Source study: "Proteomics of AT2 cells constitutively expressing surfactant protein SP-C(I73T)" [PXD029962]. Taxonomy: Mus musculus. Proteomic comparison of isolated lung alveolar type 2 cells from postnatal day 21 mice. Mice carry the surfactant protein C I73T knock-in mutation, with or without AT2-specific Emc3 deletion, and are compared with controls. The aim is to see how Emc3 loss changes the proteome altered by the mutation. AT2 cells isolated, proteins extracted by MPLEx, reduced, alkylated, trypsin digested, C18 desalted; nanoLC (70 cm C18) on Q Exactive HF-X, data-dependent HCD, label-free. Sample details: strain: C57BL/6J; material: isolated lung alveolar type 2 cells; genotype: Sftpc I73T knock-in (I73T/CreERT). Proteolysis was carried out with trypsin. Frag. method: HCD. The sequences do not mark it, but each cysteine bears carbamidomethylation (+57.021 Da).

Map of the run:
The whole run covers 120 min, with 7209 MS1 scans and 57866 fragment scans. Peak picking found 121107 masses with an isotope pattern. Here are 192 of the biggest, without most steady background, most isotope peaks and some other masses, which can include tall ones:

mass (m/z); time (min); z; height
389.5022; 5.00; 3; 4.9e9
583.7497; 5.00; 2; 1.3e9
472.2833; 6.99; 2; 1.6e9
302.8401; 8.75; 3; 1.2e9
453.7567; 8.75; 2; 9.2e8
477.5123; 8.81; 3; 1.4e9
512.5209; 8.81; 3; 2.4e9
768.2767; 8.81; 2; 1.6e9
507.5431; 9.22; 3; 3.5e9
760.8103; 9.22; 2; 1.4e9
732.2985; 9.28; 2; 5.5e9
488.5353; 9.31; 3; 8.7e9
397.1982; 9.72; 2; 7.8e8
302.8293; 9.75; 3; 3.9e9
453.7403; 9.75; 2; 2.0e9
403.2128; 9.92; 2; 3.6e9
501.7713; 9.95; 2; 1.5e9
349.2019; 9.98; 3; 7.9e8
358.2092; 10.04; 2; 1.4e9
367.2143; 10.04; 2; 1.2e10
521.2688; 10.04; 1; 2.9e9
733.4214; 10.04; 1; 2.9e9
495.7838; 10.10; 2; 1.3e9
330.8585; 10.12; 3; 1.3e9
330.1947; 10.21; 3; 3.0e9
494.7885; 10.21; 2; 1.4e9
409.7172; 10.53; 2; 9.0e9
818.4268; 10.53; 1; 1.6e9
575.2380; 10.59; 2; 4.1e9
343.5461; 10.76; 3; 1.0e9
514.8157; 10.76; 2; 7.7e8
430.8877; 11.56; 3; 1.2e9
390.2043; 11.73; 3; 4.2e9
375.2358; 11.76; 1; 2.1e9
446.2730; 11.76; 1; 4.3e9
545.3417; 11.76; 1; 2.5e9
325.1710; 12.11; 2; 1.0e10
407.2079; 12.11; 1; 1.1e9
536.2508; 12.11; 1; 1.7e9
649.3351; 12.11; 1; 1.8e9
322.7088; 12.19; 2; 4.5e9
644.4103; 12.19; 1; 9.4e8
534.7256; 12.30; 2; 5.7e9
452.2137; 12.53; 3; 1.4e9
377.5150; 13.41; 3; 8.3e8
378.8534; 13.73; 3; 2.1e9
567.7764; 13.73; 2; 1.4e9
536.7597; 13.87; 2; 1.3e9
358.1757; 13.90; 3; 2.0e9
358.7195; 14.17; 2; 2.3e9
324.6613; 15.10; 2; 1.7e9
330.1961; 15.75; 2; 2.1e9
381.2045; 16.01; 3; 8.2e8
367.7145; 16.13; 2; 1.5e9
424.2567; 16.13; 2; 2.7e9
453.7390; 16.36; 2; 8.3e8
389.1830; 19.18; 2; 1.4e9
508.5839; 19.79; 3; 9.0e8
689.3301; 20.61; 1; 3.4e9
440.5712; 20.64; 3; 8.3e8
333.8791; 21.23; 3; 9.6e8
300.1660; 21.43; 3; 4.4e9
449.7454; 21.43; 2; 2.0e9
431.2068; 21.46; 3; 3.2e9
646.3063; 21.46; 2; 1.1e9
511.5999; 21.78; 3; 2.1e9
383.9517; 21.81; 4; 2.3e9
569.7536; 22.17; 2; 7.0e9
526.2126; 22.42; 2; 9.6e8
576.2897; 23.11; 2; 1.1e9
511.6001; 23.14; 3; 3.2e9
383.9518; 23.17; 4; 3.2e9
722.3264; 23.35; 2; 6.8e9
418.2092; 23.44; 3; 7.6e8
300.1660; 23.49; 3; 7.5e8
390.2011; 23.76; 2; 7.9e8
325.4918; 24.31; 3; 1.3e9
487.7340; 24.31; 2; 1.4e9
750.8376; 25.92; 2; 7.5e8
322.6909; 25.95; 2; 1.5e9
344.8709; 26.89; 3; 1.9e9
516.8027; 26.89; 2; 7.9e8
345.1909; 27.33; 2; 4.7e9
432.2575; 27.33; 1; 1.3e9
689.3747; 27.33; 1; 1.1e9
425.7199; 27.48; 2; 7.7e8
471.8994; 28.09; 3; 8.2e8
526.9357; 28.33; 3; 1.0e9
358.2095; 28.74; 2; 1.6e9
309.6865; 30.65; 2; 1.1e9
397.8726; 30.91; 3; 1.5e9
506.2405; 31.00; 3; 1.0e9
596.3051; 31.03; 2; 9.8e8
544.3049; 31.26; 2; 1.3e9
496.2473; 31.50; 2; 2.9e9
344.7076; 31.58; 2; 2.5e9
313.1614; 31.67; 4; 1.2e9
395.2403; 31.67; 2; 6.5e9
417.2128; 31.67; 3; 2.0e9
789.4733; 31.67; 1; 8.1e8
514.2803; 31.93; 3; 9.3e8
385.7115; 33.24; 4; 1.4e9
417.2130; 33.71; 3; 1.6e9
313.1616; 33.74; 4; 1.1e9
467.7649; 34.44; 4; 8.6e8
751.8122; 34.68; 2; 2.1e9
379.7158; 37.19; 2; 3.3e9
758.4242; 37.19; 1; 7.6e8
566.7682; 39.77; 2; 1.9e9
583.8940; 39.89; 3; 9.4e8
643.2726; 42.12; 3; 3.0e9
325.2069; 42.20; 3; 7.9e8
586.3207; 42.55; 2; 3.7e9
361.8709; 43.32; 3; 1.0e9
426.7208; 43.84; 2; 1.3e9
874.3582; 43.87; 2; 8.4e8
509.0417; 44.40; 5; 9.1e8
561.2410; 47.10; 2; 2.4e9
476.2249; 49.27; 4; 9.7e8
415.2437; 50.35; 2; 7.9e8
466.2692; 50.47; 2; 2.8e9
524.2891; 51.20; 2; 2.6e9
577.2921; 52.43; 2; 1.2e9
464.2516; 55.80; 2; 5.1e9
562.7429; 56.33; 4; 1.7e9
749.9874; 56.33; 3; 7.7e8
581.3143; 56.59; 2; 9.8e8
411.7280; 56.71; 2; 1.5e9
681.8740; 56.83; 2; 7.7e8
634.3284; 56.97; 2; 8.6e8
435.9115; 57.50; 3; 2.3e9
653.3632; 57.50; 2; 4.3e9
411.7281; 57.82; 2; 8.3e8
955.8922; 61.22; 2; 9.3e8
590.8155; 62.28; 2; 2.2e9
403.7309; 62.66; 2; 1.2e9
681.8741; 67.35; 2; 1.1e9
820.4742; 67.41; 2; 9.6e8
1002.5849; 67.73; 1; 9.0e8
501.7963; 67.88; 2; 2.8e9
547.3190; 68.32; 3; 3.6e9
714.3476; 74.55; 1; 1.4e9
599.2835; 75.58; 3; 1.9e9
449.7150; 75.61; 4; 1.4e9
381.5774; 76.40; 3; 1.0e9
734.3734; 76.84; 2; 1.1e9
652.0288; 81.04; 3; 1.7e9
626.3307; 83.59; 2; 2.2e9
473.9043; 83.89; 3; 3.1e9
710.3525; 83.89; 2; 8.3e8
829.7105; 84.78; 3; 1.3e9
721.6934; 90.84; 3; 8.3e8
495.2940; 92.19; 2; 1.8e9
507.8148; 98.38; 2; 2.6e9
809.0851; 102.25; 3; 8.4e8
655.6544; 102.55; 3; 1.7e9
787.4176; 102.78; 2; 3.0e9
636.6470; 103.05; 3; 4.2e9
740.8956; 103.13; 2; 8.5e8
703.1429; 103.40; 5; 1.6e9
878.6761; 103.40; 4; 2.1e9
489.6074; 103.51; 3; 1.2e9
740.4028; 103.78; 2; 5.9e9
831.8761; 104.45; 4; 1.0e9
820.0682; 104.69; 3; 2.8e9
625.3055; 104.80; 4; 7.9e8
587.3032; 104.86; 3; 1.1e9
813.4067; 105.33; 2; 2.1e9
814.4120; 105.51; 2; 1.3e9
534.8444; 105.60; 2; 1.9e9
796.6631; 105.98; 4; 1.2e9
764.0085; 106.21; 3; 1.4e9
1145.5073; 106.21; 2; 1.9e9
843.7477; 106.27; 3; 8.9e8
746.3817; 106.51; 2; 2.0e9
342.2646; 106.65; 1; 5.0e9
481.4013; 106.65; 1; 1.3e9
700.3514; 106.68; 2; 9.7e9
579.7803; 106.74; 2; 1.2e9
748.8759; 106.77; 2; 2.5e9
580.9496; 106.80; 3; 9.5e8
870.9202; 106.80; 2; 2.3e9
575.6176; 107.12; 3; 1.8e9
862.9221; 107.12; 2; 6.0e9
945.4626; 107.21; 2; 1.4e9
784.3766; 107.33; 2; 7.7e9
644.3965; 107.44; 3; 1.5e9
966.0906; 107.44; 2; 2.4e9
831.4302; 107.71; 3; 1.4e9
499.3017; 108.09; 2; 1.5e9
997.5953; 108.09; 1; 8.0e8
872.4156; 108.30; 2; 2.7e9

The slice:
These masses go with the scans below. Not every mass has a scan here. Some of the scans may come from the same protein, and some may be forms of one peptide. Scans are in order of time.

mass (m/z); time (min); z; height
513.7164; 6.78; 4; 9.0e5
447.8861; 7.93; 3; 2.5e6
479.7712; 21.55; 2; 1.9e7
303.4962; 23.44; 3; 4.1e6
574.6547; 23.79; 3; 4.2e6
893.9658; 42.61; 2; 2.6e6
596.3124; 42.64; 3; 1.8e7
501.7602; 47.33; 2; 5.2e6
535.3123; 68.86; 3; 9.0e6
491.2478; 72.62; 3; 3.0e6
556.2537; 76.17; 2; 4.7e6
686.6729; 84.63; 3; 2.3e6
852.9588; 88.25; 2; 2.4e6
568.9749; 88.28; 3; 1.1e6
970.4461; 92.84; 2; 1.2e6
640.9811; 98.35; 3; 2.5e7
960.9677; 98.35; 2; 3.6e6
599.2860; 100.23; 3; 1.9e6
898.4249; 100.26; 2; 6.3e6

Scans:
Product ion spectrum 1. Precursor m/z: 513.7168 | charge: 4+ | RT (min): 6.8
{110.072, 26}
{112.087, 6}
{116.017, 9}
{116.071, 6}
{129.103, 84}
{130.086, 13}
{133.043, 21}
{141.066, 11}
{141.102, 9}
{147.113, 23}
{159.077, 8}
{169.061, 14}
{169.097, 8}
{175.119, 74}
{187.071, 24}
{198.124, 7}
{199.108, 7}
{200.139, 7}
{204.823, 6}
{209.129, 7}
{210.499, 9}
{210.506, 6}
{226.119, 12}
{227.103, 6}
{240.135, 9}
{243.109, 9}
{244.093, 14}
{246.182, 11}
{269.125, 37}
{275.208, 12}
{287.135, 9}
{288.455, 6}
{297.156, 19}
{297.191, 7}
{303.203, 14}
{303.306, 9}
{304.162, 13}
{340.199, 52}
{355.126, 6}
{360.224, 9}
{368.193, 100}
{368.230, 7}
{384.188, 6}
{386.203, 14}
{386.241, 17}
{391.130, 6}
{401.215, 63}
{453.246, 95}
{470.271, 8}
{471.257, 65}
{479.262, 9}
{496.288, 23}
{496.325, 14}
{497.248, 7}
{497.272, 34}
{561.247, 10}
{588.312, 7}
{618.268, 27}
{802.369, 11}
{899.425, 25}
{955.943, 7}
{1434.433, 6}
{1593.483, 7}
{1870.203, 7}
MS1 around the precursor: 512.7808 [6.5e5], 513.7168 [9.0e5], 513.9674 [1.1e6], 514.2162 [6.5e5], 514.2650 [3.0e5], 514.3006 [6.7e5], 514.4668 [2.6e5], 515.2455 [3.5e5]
Best hit: EGGEGCSKKENEEGCPER
Assignment confidence: probable, 90%
Competing matches: none
Source protein: 17S U2 SnRNP complex component HTATSF1 (Htatsf1, Q8BGC0)
What each peak is: 112.087 = imm. R-NH3; 133.043 = imm. C(cam); 159.077 = a2; 169.061 = b2-H2O; 175.119 = y1; 187.071 = b2; 244.093 = b3; 287.135 = y2-NH3; 304.162 = y2; 355.126 = b4-H2O; 368.230 = internal KKE-H2O; 384.188 = y3-NH3; 386.241 = internal KKE; 401.215 = y3; 561.247 = y4; 618.268 = y5

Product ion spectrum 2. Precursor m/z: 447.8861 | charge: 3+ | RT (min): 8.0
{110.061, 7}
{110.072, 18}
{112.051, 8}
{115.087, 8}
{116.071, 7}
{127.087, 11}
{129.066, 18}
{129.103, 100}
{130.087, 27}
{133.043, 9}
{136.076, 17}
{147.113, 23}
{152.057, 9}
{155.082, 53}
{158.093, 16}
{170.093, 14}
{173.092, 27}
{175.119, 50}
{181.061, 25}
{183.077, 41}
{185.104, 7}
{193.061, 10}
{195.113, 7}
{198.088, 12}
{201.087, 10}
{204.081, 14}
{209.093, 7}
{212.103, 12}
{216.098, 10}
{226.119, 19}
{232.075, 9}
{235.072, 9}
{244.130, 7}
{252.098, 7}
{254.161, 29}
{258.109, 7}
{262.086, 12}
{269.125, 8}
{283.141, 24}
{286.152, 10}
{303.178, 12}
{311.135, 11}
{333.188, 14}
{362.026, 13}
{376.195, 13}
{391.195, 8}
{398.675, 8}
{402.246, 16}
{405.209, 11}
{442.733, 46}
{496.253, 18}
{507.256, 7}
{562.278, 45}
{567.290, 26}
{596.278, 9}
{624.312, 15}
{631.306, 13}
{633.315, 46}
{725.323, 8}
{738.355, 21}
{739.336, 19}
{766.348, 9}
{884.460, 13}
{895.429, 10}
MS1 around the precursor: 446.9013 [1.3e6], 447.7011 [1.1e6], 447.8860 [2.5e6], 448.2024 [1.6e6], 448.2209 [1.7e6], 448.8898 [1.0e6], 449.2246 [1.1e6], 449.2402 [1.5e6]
Best hit: EAGAEPRPESGNK
Assignment confidence: confident, 99%
Competing matches: none
Source protein: Alpha-1,2-mannosyltransferase ALG9 (Alg9, Q8VDI9)
What each peak is: 129.103 = y1-H2O; 130.087 = y1-NH3; 147.113 = y1; 173.092 = a2; 183.077 = b2-H2O; 201.087 = b2; 244.130 = y2-NH3; 258.109 = b3; 311.135 = b4-H2O; 405.209 = y4; 442.733 = y8^2+; 507.256 = y9^2+; 562.278 = y11-H2O^2+; 567.290 = internal PRPES; 624.312 = internal PRPESG; 631.306 = y6; 884.460 = y8

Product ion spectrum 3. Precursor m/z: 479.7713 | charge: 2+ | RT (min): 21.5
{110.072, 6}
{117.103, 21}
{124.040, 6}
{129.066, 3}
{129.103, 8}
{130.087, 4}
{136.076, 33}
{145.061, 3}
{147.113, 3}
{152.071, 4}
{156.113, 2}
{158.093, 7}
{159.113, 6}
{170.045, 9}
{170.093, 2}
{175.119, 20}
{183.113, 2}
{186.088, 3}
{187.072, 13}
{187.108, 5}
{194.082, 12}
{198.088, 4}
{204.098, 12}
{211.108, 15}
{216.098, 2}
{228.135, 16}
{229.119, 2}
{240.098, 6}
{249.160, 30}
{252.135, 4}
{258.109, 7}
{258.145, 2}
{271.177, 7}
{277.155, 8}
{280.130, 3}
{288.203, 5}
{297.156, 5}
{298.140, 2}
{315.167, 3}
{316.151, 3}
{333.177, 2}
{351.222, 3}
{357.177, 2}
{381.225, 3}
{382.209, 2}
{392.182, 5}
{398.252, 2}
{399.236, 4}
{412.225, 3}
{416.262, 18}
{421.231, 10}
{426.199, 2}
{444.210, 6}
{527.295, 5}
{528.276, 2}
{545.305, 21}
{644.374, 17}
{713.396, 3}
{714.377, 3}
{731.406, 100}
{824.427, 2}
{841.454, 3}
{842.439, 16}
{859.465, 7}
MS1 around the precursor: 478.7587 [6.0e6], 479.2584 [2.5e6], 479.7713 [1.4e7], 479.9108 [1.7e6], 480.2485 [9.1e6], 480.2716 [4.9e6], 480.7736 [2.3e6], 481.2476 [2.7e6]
Best hit: VQSVEQIR
Assignment confidence: confident, 99%
Competing matches: none
Source protein: C-terminal-binding protein 1 (Ctbp1, O88712) (or a close relative)
What each peak is: 158.093 = y1-NH3; 159.113 = internal SV-CO; 175.119 = y1; 187.108 = internal SV; 198.088 = internal QS-H2O; 211.108 = b2-NH3; 216.098 = internal QS; 228.135 = b2; 229.119 = internal VE; 240.098 = internal EQ-H2O; 258.109 = internal EQ; 271.177 = y2-NH3; 288.203 = y2; 297.156 = b3-H2O; 298.140 = b3-NH3; 315.167 = b3; 316.151 = internal SVE; 357.177 = internal VEQ; 398.252 = y3-H2O; 399.236 = y3-NH3; 416.262 = y3; 421.231 = y7-H2O^2+; 444.210 = internal QSVE; 527.295 = y4-H2O; 528.276 = y4-NH3; 545.305 = y4; 644.374 = y5; 713.396 = y6-H2O; 714.377 = y6-NH3; 731.406 = y6; 841.454 = y7-H2O; 842.439 = y7-NH3; 859.465 = y7

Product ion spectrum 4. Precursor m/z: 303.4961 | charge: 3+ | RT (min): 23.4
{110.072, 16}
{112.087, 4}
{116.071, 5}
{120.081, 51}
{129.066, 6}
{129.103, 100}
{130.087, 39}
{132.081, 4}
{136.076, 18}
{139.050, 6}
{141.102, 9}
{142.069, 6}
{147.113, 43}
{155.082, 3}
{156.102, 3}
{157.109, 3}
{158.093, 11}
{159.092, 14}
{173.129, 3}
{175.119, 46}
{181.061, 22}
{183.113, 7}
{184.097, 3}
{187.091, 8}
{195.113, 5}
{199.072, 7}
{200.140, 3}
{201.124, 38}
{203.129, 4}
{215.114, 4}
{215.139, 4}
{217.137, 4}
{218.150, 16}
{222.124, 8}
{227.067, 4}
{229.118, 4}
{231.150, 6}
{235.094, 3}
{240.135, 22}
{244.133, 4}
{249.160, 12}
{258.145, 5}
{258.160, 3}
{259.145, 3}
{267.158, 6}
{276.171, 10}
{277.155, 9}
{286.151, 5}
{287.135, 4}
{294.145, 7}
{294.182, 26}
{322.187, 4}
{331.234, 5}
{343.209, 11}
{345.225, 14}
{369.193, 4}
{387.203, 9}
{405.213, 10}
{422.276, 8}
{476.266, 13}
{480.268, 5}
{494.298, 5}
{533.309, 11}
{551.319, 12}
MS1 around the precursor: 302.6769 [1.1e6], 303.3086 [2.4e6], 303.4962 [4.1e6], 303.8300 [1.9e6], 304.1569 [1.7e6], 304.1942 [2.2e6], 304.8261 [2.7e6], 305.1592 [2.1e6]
Best hit: EDLEKFK
Assignment confidence: confident, 98%
Competing matches: none
Source protein: C-terminal-binding protein 1 (Ctbp1, O88712) (or a close relative)
What each peak is: 120.081 = imm. F; 129.103 = y1-H2O; 130.087 = y1-NH3; 147.113 = y1; 203.129 = y3-NH3^2+; 227.067 = b2-H2O; 267.158 = y4-H2O^2+; 276.171 = y2-H2O; 277.155 = y2-NH3; 294.182 = y2; 387.203 = internal EKF-H2O; 405.213 = internal EKF; 422.276 = y3; 533.309 = y4-H2O; 551.319 = y4

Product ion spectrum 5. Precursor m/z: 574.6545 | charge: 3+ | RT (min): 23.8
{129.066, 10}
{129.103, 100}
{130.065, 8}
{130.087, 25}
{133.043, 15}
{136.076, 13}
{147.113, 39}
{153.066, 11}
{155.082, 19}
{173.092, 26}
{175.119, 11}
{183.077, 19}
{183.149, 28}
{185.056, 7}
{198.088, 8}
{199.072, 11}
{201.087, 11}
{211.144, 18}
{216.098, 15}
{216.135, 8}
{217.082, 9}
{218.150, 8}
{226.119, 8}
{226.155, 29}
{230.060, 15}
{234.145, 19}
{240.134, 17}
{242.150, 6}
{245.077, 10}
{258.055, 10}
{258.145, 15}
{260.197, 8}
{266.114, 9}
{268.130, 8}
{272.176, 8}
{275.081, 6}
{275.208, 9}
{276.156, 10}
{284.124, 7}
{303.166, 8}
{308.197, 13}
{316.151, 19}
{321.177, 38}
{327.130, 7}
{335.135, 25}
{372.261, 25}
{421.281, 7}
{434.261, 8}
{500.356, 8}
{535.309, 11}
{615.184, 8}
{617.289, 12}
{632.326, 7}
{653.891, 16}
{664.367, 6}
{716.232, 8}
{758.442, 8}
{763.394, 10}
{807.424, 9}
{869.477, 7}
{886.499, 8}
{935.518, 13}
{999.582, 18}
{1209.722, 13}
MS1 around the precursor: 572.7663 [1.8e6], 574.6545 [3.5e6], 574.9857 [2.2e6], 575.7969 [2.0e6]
Best hit: EATNPPIIQEEKPKK
Assignment confidence: confident, 99%
Competing matches: none
Source protein: Protein disulfide-isomerase A3 (Pdia3, P27773)
What each peak is: 129.103 = y1-H2O; 130.087 = y1-NH3; 147.113 = y1; 173.092 = a2; 183.077 = b2-H2O; 201.087 = b2; 275.208 = y2; 284.124 = b3-H2O; 308.197 = internal PPI; 372.261 = y3; 421.281 = internal PPII; 500.356 = y4; 653.891 = y11^2+; 758.442 = y6; 869.477 = y7-NH3; 886.499 = y7; 999.582 = y8; 1209.722 = y10

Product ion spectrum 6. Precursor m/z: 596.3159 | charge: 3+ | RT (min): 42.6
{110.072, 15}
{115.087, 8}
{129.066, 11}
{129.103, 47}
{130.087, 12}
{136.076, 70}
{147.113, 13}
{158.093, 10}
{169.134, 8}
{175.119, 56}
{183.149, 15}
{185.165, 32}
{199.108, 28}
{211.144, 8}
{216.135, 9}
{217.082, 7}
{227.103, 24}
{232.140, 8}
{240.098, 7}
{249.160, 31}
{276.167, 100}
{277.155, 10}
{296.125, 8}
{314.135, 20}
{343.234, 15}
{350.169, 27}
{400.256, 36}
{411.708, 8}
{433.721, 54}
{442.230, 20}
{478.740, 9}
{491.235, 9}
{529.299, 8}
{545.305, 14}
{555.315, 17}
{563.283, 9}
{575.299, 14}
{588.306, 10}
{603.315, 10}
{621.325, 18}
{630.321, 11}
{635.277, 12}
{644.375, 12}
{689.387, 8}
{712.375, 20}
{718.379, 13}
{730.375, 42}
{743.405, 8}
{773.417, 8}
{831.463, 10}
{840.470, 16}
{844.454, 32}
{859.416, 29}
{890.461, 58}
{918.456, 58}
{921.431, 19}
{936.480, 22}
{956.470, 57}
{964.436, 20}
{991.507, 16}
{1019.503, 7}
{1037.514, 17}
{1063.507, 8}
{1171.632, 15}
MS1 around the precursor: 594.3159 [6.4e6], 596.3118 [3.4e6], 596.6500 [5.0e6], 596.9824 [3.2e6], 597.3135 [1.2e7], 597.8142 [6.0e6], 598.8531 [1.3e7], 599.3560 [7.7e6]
Best hit: YLKSEPIPESNEGPVK
Assignment confidence: confident, 99%
Competing matches: none
Source protein: Protein disulfide-isomerase A3 (Pdia3, P27773)
What each peak is: 129.103 = y1-H2O; 130.087 = y1-NH3; 136.076 = imm. Y; 147.113 = y1; 249.160 = a2; 277.155 = b2; 296.125 = internal SEP-H2O; 314.135 = internal SEP; 343.234 = y3; 400.256 = y4; 442.230 = internal KSEP; 478.740 = y9^2+; 529.299 = y5; 575.299 = y11-NH3^2+; 603.315 = b5-H2O; 621.325 = b5; 718.379 = b6; 730.375 = y7; 831.463 = b7; 859.416 = y8; 956.470 = y9

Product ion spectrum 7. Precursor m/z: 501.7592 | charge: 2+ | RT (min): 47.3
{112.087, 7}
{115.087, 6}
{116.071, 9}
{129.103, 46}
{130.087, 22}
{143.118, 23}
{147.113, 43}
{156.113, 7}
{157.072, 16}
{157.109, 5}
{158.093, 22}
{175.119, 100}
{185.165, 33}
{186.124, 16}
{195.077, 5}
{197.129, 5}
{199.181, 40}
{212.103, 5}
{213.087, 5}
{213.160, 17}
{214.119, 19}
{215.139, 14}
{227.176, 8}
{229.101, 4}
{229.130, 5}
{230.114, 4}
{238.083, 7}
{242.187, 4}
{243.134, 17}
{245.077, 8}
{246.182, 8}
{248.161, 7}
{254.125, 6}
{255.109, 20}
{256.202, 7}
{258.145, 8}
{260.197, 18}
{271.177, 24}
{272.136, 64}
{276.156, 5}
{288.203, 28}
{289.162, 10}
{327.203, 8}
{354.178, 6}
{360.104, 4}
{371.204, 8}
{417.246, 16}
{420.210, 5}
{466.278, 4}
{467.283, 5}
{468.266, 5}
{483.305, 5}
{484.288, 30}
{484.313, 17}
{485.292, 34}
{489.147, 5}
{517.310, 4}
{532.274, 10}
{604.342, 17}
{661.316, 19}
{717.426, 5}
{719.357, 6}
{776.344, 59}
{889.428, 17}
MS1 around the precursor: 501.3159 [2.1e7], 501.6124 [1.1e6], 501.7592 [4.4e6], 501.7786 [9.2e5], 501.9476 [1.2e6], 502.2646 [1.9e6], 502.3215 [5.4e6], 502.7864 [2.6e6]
Best hit: LLDEDEIR
Assignment confidence: confident, 99%
Competing matches: none
Source protein: 17S U2 SnRNP complex component HTATSF1 (Htatsf1, Q8BGC0)
What each peak is: 112.087 = imm. R-NH3; 157.109 = y1-H2O; 158.093 = y1-NH3; 175.119 = y1; 199.181 = a2; 227.176 = b2; 271.177 = y2-NH3; 288.203 = y2; 360.104 = internal DED; 417.246 = y3; 489.147 = internal DEDE; 532.274 = y4; 661.316 = y5; 776.344 = y6; 889.428 = y7

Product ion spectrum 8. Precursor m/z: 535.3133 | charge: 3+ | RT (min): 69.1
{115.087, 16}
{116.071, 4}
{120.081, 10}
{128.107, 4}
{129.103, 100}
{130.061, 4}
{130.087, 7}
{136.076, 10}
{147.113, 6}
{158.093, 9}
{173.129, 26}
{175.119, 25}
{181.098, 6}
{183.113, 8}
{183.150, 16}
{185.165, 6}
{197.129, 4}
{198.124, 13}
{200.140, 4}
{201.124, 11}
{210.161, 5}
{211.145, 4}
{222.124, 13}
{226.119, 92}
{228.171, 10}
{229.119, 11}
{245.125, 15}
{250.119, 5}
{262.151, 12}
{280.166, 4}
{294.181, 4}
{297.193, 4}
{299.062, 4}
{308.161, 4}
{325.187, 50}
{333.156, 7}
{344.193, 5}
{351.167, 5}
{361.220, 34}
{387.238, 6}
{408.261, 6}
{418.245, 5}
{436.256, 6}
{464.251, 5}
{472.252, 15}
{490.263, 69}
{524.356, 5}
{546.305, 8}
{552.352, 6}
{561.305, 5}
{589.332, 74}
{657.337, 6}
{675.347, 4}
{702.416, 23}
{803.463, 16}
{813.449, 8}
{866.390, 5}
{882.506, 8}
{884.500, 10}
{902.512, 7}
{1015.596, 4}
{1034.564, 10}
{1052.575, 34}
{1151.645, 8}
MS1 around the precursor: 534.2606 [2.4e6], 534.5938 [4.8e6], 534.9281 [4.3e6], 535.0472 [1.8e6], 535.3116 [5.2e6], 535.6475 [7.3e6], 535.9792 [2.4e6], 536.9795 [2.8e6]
Best hit: [+43.0058]-IGKRFGTVLEALEK
Assignment confidence: unlikely, 25%
Competing matches: IGK[+43.0058]RFGTVLEALEK (unlikely, 15%)
The doubt is over which residue is modified.
Source protein: Coiled-coil and C2 domain-containing protein 1B (Cc2d1b, Q8BRN9), if the peptide is right
What each peak is (best match): 120.081 = imm. F; 129.103 = a1; 130.087 = y1-NH3; 147.113 = y1; 325.187 = b3-NH3; 702.416 = b6; 803.463 = b7; 884.500 = b8-H2O; 902.512 = b8; 1015.596 = b9

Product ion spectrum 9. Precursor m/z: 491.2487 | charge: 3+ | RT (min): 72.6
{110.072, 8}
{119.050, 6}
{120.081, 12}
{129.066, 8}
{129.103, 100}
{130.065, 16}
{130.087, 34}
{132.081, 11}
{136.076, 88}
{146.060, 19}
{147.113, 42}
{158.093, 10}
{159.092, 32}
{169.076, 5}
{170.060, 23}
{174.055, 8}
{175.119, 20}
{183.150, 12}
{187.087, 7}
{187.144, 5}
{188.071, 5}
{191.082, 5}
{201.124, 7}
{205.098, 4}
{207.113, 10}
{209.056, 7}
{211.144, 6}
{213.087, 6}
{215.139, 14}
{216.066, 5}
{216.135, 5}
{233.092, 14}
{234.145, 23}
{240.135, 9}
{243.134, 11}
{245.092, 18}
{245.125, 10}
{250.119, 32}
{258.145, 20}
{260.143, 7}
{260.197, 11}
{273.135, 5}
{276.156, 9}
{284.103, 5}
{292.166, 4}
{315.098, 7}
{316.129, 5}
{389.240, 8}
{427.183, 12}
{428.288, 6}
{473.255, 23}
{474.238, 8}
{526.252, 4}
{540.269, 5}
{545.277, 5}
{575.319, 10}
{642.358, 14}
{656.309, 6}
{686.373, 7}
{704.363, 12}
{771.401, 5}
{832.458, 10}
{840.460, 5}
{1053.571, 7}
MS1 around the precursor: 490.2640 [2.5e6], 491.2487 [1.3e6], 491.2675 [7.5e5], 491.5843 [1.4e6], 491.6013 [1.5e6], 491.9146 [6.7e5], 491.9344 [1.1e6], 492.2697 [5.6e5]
Best hit: NYAGAYKEWLEK
Assignment confidence: confident, 99%
Competing matches: none
Source protein: Thiosulfate sulfurtransferase (rhodanese)-like domain containing 1 (Tstd1, E9PY03)
What each peak is: 129.103 = y1-H2O; 130.087 = y1-NH3; 136.076 = imm. Y; 147.113 = y1; 159.092 = imm. W; 250.119 = a2; 258.145 = y2-H2O; 276.156 = y2; 389.240 = y3; 575.319 = y4; 704.363 = y5; 832.458 = y6

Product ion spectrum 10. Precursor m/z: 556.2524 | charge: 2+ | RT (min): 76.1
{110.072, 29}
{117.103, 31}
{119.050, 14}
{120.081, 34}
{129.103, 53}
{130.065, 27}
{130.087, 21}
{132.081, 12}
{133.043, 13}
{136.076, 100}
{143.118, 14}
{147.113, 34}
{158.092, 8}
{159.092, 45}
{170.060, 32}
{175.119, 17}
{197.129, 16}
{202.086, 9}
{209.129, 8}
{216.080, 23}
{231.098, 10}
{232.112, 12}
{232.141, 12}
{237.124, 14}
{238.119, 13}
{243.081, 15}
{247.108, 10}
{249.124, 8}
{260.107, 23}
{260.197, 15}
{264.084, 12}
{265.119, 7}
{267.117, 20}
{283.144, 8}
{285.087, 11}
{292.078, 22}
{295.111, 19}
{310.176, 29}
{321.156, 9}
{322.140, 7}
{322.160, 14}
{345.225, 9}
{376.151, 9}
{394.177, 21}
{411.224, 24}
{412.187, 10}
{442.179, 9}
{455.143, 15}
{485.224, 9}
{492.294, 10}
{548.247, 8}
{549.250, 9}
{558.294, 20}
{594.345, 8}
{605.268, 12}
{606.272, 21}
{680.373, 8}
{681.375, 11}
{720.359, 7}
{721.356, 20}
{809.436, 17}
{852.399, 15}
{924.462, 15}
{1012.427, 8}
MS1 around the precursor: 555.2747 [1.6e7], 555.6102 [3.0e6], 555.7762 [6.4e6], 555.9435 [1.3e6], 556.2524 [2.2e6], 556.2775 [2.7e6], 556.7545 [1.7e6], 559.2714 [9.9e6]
Best hit: VCMYFTYK
Assignment confidence: confident, 99%
Competing matches: none
Source protein: Elongin-C (Eloc, P83940)
What each peak is: 120.081 = imm. F; 129.103 = y1-H2O; 130.087 = y1-NH3; 133.043 = imm. C(cam); 136.076 = imm. Y; 147.113 = y1; 232.112 = a2; 260.107 = b2; 310.176 = y2; 394.177 = internal YFT-H2O; 411.224 = y3; 412.187 = internal YFT; 442.179 = internal MYF; 455.143 = internal CMY; 558.294 = y4; 721.356 = y5; 852.399 = y6; 1012.427 = y7

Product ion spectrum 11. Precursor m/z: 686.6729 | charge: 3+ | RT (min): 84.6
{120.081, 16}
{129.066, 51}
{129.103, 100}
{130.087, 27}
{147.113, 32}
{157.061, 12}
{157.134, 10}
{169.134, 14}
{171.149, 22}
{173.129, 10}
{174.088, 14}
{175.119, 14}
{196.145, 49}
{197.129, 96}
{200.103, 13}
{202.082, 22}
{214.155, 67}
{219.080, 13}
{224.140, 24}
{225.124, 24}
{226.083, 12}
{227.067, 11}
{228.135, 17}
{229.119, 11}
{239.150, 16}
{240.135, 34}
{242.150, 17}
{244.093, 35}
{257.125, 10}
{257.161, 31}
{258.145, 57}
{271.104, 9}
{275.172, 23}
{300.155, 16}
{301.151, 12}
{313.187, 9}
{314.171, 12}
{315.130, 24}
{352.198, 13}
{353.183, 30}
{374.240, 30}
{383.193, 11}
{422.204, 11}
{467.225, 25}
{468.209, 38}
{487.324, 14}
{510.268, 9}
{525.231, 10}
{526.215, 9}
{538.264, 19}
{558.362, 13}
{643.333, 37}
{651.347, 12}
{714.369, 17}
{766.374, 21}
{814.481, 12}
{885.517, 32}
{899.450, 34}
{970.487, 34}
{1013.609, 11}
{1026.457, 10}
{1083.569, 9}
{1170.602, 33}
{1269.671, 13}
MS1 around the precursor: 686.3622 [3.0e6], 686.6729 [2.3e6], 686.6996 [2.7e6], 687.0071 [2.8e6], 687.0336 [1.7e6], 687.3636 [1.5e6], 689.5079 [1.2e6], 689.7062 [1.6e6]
Best hit: NSSAENSVVSLAGQAPHFSR
Assignment confidence: probable, 90%
Competing matches: none
Source protein: Coiled-coil domain-containing protein 141 (Ccdc141, E9Q8Q6)
What each peak is: 120.081 = imm. F; 174.088 = a2; 175.119 = y1; 202.082 = b2; 271.104 = b3-H2O; 643.333 = y5; 714.369 = y6; 899.450 = y8; 970.487 = y9; 1083.569 = y10; 1170.602 = y11; 1269.671 = y12

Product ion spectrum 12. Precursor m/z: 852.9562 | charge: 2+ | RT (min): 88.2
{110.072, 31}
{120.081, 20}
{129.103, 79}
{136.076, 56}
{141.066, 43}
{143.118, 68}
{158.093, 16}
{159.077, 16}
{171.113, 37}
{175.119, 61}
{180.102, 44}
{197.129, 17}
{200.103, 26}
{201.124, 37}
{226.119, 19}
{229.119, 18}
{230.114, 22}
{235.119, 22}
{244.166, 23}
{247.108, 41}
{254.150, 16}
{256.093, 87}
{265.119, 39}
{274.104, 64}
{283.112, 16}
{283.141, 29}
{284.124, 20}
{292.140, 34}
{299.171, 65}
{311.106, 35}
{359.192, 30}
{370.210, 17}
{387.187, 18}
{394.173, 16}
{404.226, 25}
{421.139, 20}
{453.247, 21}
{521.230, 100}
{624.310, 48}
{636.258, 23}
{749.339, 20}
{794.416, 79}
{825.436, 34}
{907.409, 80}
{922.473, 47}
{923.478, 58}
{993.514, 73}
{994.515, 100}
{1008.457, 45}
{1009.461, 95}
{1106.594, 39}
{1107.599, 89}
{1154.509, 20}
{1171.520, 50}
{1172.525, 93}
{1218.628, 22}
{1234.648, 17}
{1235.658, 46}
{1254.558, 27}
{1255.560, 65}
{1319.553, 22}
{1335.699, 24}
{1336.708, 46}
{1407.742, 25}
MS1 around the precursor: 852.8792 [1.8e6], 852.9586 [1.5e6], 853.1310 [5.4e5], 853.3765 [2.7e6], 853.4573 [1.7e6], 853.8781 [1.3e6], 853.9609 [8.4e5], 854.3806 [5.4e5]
Best hit: GLQATQLAQGLGYTGAR
Assignment confidence: confident, 99%
Competing matches: none
Source protein: Thiosulfate sulfurtransferase (rhodanese)-like domain containing 1 (Tstd1, E9PY03)
What each peak is: 136.076 = imm. Y; 143.118 = a2; 158.093 = y1-NH3; 171.113 = b2; 175.119 = y1; 230.114 = internal TGA; 299.171 = b3; 370.210 = b4; 404.226 = y4; 453.247 = b5-H2O; 624.310 = y6; 794.416 = y8; 922.473 = y9; 993.514 = y10; 1106.594 = y11; 1234.648 = y12; 1335.699 = y13

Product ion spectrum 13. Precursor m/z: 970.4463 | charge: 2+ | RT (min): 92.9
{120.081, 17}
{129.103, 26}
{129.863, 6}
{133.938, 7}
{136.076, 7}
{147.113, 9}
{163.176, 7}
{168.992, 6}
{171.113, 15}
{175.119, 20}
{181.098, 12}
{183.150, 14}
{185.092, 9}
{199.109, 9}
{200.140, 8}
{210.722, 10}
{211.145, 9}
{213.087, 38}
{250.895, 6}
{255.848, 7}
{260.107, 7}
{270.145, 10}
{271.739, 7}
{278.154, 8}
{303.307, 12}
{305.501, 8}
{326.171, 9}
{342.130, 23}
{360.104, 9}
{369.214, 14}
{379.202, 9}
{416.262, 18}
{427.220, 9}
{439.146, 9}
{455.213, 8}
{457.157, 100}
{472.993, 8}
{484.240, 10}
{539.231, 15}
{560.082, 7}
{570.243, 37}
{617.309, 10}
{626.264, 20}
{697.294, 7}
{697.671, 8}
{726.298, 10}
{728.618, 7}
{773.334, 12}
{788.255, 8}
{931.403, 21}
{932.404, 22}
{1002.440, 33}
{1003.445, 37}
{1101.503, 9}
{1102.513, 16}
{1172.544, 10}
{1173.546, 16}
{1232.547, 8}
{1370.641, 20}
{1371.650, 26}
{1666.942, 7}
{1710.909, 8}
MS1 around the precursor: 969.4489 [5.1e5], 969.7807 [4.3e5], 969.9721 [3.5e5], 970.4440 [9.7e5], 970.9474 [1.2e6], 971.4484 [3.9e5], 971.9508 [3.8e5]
Best hit: LPDEDPTAVAGTFSCTMK
Assignment confidence: confident, 99%
Competing matches: none
Source protein: Coatomer subunit gamma-2 (Copg2, Q9QXK3)
What each peak is: 120.081 = imm. F; 129.103 = y1-H2O; 147.113 = y1; 183.150 = a2; 211.145 = b2; 270.145 = internal PTA; 278.154 = y2; 326.171 = b3; 342.130 = internal PDE; 360.104 = internal DED; 369.214 = internal PTAV; 379.202 = y3; 427.220 = a4; 455.213 = b4; 457.157 = internal PDED; 539.231 = y4; 570.243 = b5; 626.264 = y5; 773.334 = y6; 931.403 = y8; 932.404 = y8 isotope; 1002.440 = y9; 1003.445 = y9 isotope; 1101.503 = y10; 1172.544 = y11; 1370.641 = y13; 1371.650 = y13 isotope

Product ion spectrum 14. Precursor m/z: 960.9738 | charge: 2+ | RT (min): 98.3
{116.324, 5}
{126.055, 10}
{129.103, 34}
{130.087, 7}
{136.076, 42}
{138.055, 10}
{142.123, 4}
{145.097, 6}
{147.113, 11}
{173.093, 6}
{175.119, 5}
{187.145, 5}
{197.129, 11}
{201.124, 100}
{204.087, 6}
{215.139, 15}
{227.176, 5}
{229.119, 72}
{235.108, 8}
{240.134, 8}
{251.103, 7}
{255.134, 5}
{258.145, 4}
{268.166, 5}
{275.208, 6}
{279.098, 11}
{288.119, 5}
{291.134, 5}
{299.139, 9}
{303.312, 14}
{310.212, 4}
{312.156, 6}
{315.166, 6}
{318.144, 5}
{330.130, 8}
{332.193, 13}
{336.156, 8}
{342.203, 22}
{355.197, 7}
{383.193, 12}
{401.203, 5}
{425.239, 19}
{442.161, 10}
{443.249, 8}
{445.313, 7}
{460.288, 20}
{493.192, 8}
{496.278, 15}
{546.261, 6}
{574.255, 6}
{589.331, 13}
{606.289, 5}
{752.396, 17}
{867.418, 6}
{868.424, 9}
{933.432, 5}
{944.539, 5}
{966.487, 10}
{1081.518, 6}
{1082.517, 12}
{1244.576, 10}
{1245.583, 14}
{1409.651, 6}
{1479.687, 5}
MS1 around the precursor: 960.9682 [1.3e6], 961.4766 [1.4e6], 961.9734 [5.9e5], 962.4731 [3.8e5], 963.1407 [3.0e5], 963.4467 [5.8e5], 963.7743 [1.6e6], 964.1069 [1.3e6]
Best hit: DLLTAYYDVDYEKNAK
Assignment confidence: probable, 90%
Competing matches: none
Source protein: Protein disulfide-isomerase A3 (Pdia3, P27773)
What each peak is: 129.103 = y1-H2O; 130.087 = y1-NH3; 136.076 = imm. Y; 145.097 = internal TA-CO; 147.113 = y1; 173.093 = internal TA; 187.145 = internal LT-CO; 197.129 = internal LT-H2O; 201.124 = a2; 215.139 = internal LT; 227.176 = internal LL; 229.119 = b2; 235.108 = internal AY; 240.134 = internal EK-H2O; 251.103 = internal YD-CO; 258.145 = internal EK; 279.098 = internal YD; 315.166 = y3-NH3; 318.144 = internal TAY-H2O; 330.130 = internal DVD; 332.193 = y3; 336.156 = internal TAY; 342.203 = b3; 425.239 = b4-H2O; 442.161 = internal YYD; 443.249 = b4; 460.288 = y4; 493.192 = internal YDVD; 496.278 = b5-H2O; 589.331 = y5; 752.396 = y6; 867.418 = y7; 966.487 = y8; 1081.518 = y9; 1244.576 = y10; 1245.583 = y10 isotope

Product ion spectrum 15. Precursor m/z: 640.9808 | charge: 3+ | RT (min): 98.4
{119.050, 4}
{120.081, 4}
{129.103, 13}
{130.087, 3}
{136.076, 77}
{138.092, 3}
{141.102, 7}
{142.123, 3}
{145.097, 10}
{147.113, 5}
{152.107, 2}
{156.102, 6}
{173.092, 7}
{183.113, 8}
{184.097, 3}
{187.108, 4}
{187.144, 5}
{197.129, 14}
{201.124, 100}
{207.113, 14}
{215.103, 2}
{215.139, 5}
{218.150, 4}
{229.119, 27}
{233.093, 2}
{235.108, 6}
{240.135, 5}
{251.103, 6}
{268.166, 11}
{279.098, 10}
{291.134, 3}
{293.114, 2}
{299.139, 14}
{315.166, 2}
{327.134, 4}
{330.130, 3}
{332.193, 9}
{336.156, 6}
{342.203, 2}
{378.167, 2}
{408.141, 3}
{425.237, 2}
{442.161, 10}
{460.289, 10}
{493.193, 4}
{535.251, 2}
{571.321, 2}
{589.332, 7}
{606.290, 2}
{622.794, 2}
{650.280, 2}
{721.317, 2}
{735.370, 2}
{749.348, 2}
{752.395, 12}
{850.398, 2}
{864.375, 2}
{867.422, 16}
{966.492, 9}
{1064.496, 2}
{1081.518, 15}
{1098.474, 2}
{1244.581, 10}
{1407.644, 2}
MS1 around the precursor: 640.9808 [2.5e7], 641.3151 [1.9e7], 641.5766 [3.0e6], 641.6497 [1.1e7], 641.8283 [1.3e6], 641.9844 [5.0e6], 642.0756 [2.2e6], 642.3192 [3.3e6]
Same neutral mass as scan 14, in a different charge state and at about the same time. Shared peaks include that scan's y3, y4, y5, y6, y7, y8, y9 and y10.
Best hit: DLLTAYYDVDYEKNAK
Assignment confidence: confident, 99%
Competing matches: none
Source protein: Protein disulfide-isomerase A3 (Pdia3, P27773)
What each peak is: 129.103 = y1-H2O; 130.087 = y1-NH3; 136.076 = imm. Y; 145.097 = internal TA-CO; 147.113 = y1; 173.092 = internal TA; 187.108 = internal DV-CO; 187.144 = internal LT-CO; 197.129 = internal LT-H2O; 201.124 = a2; 207.113 = internal AY-CO; 215.103 = internal DV; 215.139 = internal LT; 218.150 = y2; 229.119 = b2; 235.108 = internal AY; 251.103 = internal YD-CO; 279.098 = internal YD; 293.114 = internal YE; 299.139 = internal YY-CO; 315.166 = y3-NH3; 327.134 = internal YY; 330.130 = internal DVD; 332.193 = y3; 336.156 = internal TAY; 342.203 = b3; 378.167 = internal YDV; 408.141 = internal DYE; 425.237 = b4-H2O; 442.161 = internal YYD; 460.289 = y4; 493.193 = internal YDVD; 535.251 = internal YEKN; 571.321 = y5-H2O; 589.332 = y5; 622.794 = y10^2+; 735.370 = y6-NH3; 752.395 = y6; 850.398 = y7-NH3; 867.422 = y7; 966.492 = y8; 1064.496 = y9-NH3; 1081.518 = y9; 1244.581 = y10; 1407.644 = y11

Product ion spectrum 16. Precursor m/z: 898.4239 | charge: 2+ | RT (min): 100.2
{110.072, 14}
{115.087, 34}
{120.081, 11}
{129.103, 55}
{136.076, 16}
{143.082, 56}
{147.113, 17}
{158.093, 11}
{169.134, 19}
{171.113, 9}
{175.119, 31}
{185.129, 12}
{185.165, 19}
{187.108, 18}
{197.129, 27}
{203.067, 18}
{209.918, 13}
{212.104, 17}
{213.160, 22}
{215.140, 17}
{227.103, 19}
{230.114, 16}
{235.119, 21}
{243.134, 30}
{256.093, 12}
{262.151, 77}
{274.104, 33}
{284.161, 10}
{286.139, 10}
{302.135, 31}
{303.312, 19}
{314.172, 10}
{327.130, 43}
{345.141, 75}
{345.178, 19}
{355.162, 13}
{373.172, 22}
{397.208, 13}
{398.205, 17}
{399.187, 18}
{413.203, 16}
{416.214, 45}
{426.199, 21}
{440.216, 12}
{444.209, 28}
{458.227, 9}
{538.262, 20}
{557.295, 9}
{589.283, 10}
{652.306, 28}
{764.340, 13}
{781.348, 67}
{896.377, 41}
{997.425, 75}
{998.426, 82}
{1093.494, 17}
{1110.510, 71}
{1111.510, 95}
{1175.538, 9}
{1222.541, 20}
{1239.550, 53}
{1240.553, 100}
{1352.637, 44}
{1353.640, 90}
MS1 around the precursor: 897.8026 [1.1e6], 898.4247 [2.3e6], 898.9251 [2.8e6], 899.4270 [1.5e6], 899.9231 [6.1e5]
Best hit: AASDVLELTDENFESR
Assignment confidence: confident, 99%
Competing matches: none
Source protein: Protein disulfide-isomerase A3 (Pdia3, P27773)
What each peak is: 115.087 = a2; 120.081 = imm. F; 143.082 = b2; 158.093 = y1-NH3; 175.119 = y1; 185.165 = internal VL-CO; 197.129 = internal LT-H2O; 203.067 = internal SD; 212.104 = b3-H2O; 213.160 = internal VL; 215.140 = internal LT; 230.114 = b3; 243.134 = internal LE; 256.093 = internal ASD-H2O; 262.151 = y2; 274.104 = internal ASD; 302.135 = internal SDV; 327.130 = b4-H2O; 345.141 = b4; 373.172 = internal ASDV; 416.214 = a5; 426.199 = b5-H2O; 444.209 = b5; 538.262 = y4; 557.295 = b6; 652.306 = y5; 781.348 = y6; 896.377 = y7; 997.425 = y8; 998.426 = y8 isotope; 1110.510 = y9; 1111.510 = y9 isotope; 1239.550 = y10; 1352.637 = y11

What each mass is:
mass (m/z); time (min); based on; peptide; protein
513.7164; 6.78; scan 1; EGGEGCSKKENEEGCPER; Htatsf1
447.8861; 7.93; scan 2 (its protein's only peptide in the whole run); EAGAEPRPESGNK; Alg9 (rests on one peptide)
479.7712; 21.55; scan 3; VQSVEQIR; Ctbp1 (or a close relative)
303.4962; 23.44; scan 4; EDLEKFK; Ctbp1 (or a close relative)
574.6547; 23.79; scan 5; EATNPPIIQEEKPKK; Pdia3
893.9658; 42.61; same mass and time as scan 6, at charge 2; YLKSEPIPESNEGPVK; Pdia3
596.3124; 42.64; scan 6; YLKSEPIPESNEGPVK; Pdia3
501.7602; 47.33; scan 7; LLDEDEIR; Htatsf1
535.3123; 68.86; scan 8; [+43.0058]-IGKRFGTVLEALEK (only a guess); Cc2d1b, if the peptide is right
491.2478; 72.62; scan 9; NYAGAYKEWLEK; Tstd1
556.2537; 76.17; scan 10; VCMYFTYK; Eloc
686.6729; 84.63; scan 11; NSSAENSVVSLAGQAPHFSR; Ccdc141
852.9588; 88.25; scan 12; GLQATQLAQGLGYTGAR; Tstd1
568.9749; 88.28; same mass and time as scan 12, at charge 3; GLQATQLAQGLGYTGAR; Tstd1
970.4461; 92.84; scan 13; LPDEDPTAVAGTFSCTMK; Copg2
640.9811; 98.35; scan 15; DLLTAYYDVDYEKNAK; Pdia3
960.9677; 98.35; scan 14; DLLTAYYDVDYEKNAK; Pdia3
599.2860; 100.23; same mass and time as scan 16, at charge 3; AASDVLELTDENFESR; Pdia3
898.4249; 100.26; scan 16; AASDVLELTDENFESR; Pdia3

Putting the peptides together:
- Scans 1 and 7: 2 peptides of 17S U2 SnRNP complex component HTATSF1 (Htatsf1, Q8BGC0). These scans cover residues 201-208 and 463-480 of its 757 residues.
- Scans 3 and 4: 2 peptides of C-terminal-binding protein 1 (Ctbp1, O88712). These scans cover residues 84-90 and 156-163 of its 441 residues. Each could also come from a close relative.
- Scans 5, 6, 14, 15 and 16: 4 peptides of Protein disulfide-isomerase A3 (Pdia3, P27773). These scans cover residues 23-38, 259-274, 364-379 and 483-497 of its 505 residues.
- Scans 9 and 12: 2 peptides of Thiosulfate sulfurtransferase (rhodanese)-like domain containing 1 (Tstd1, E9PY03). These scans cover residues 103-131 of its 133 residues.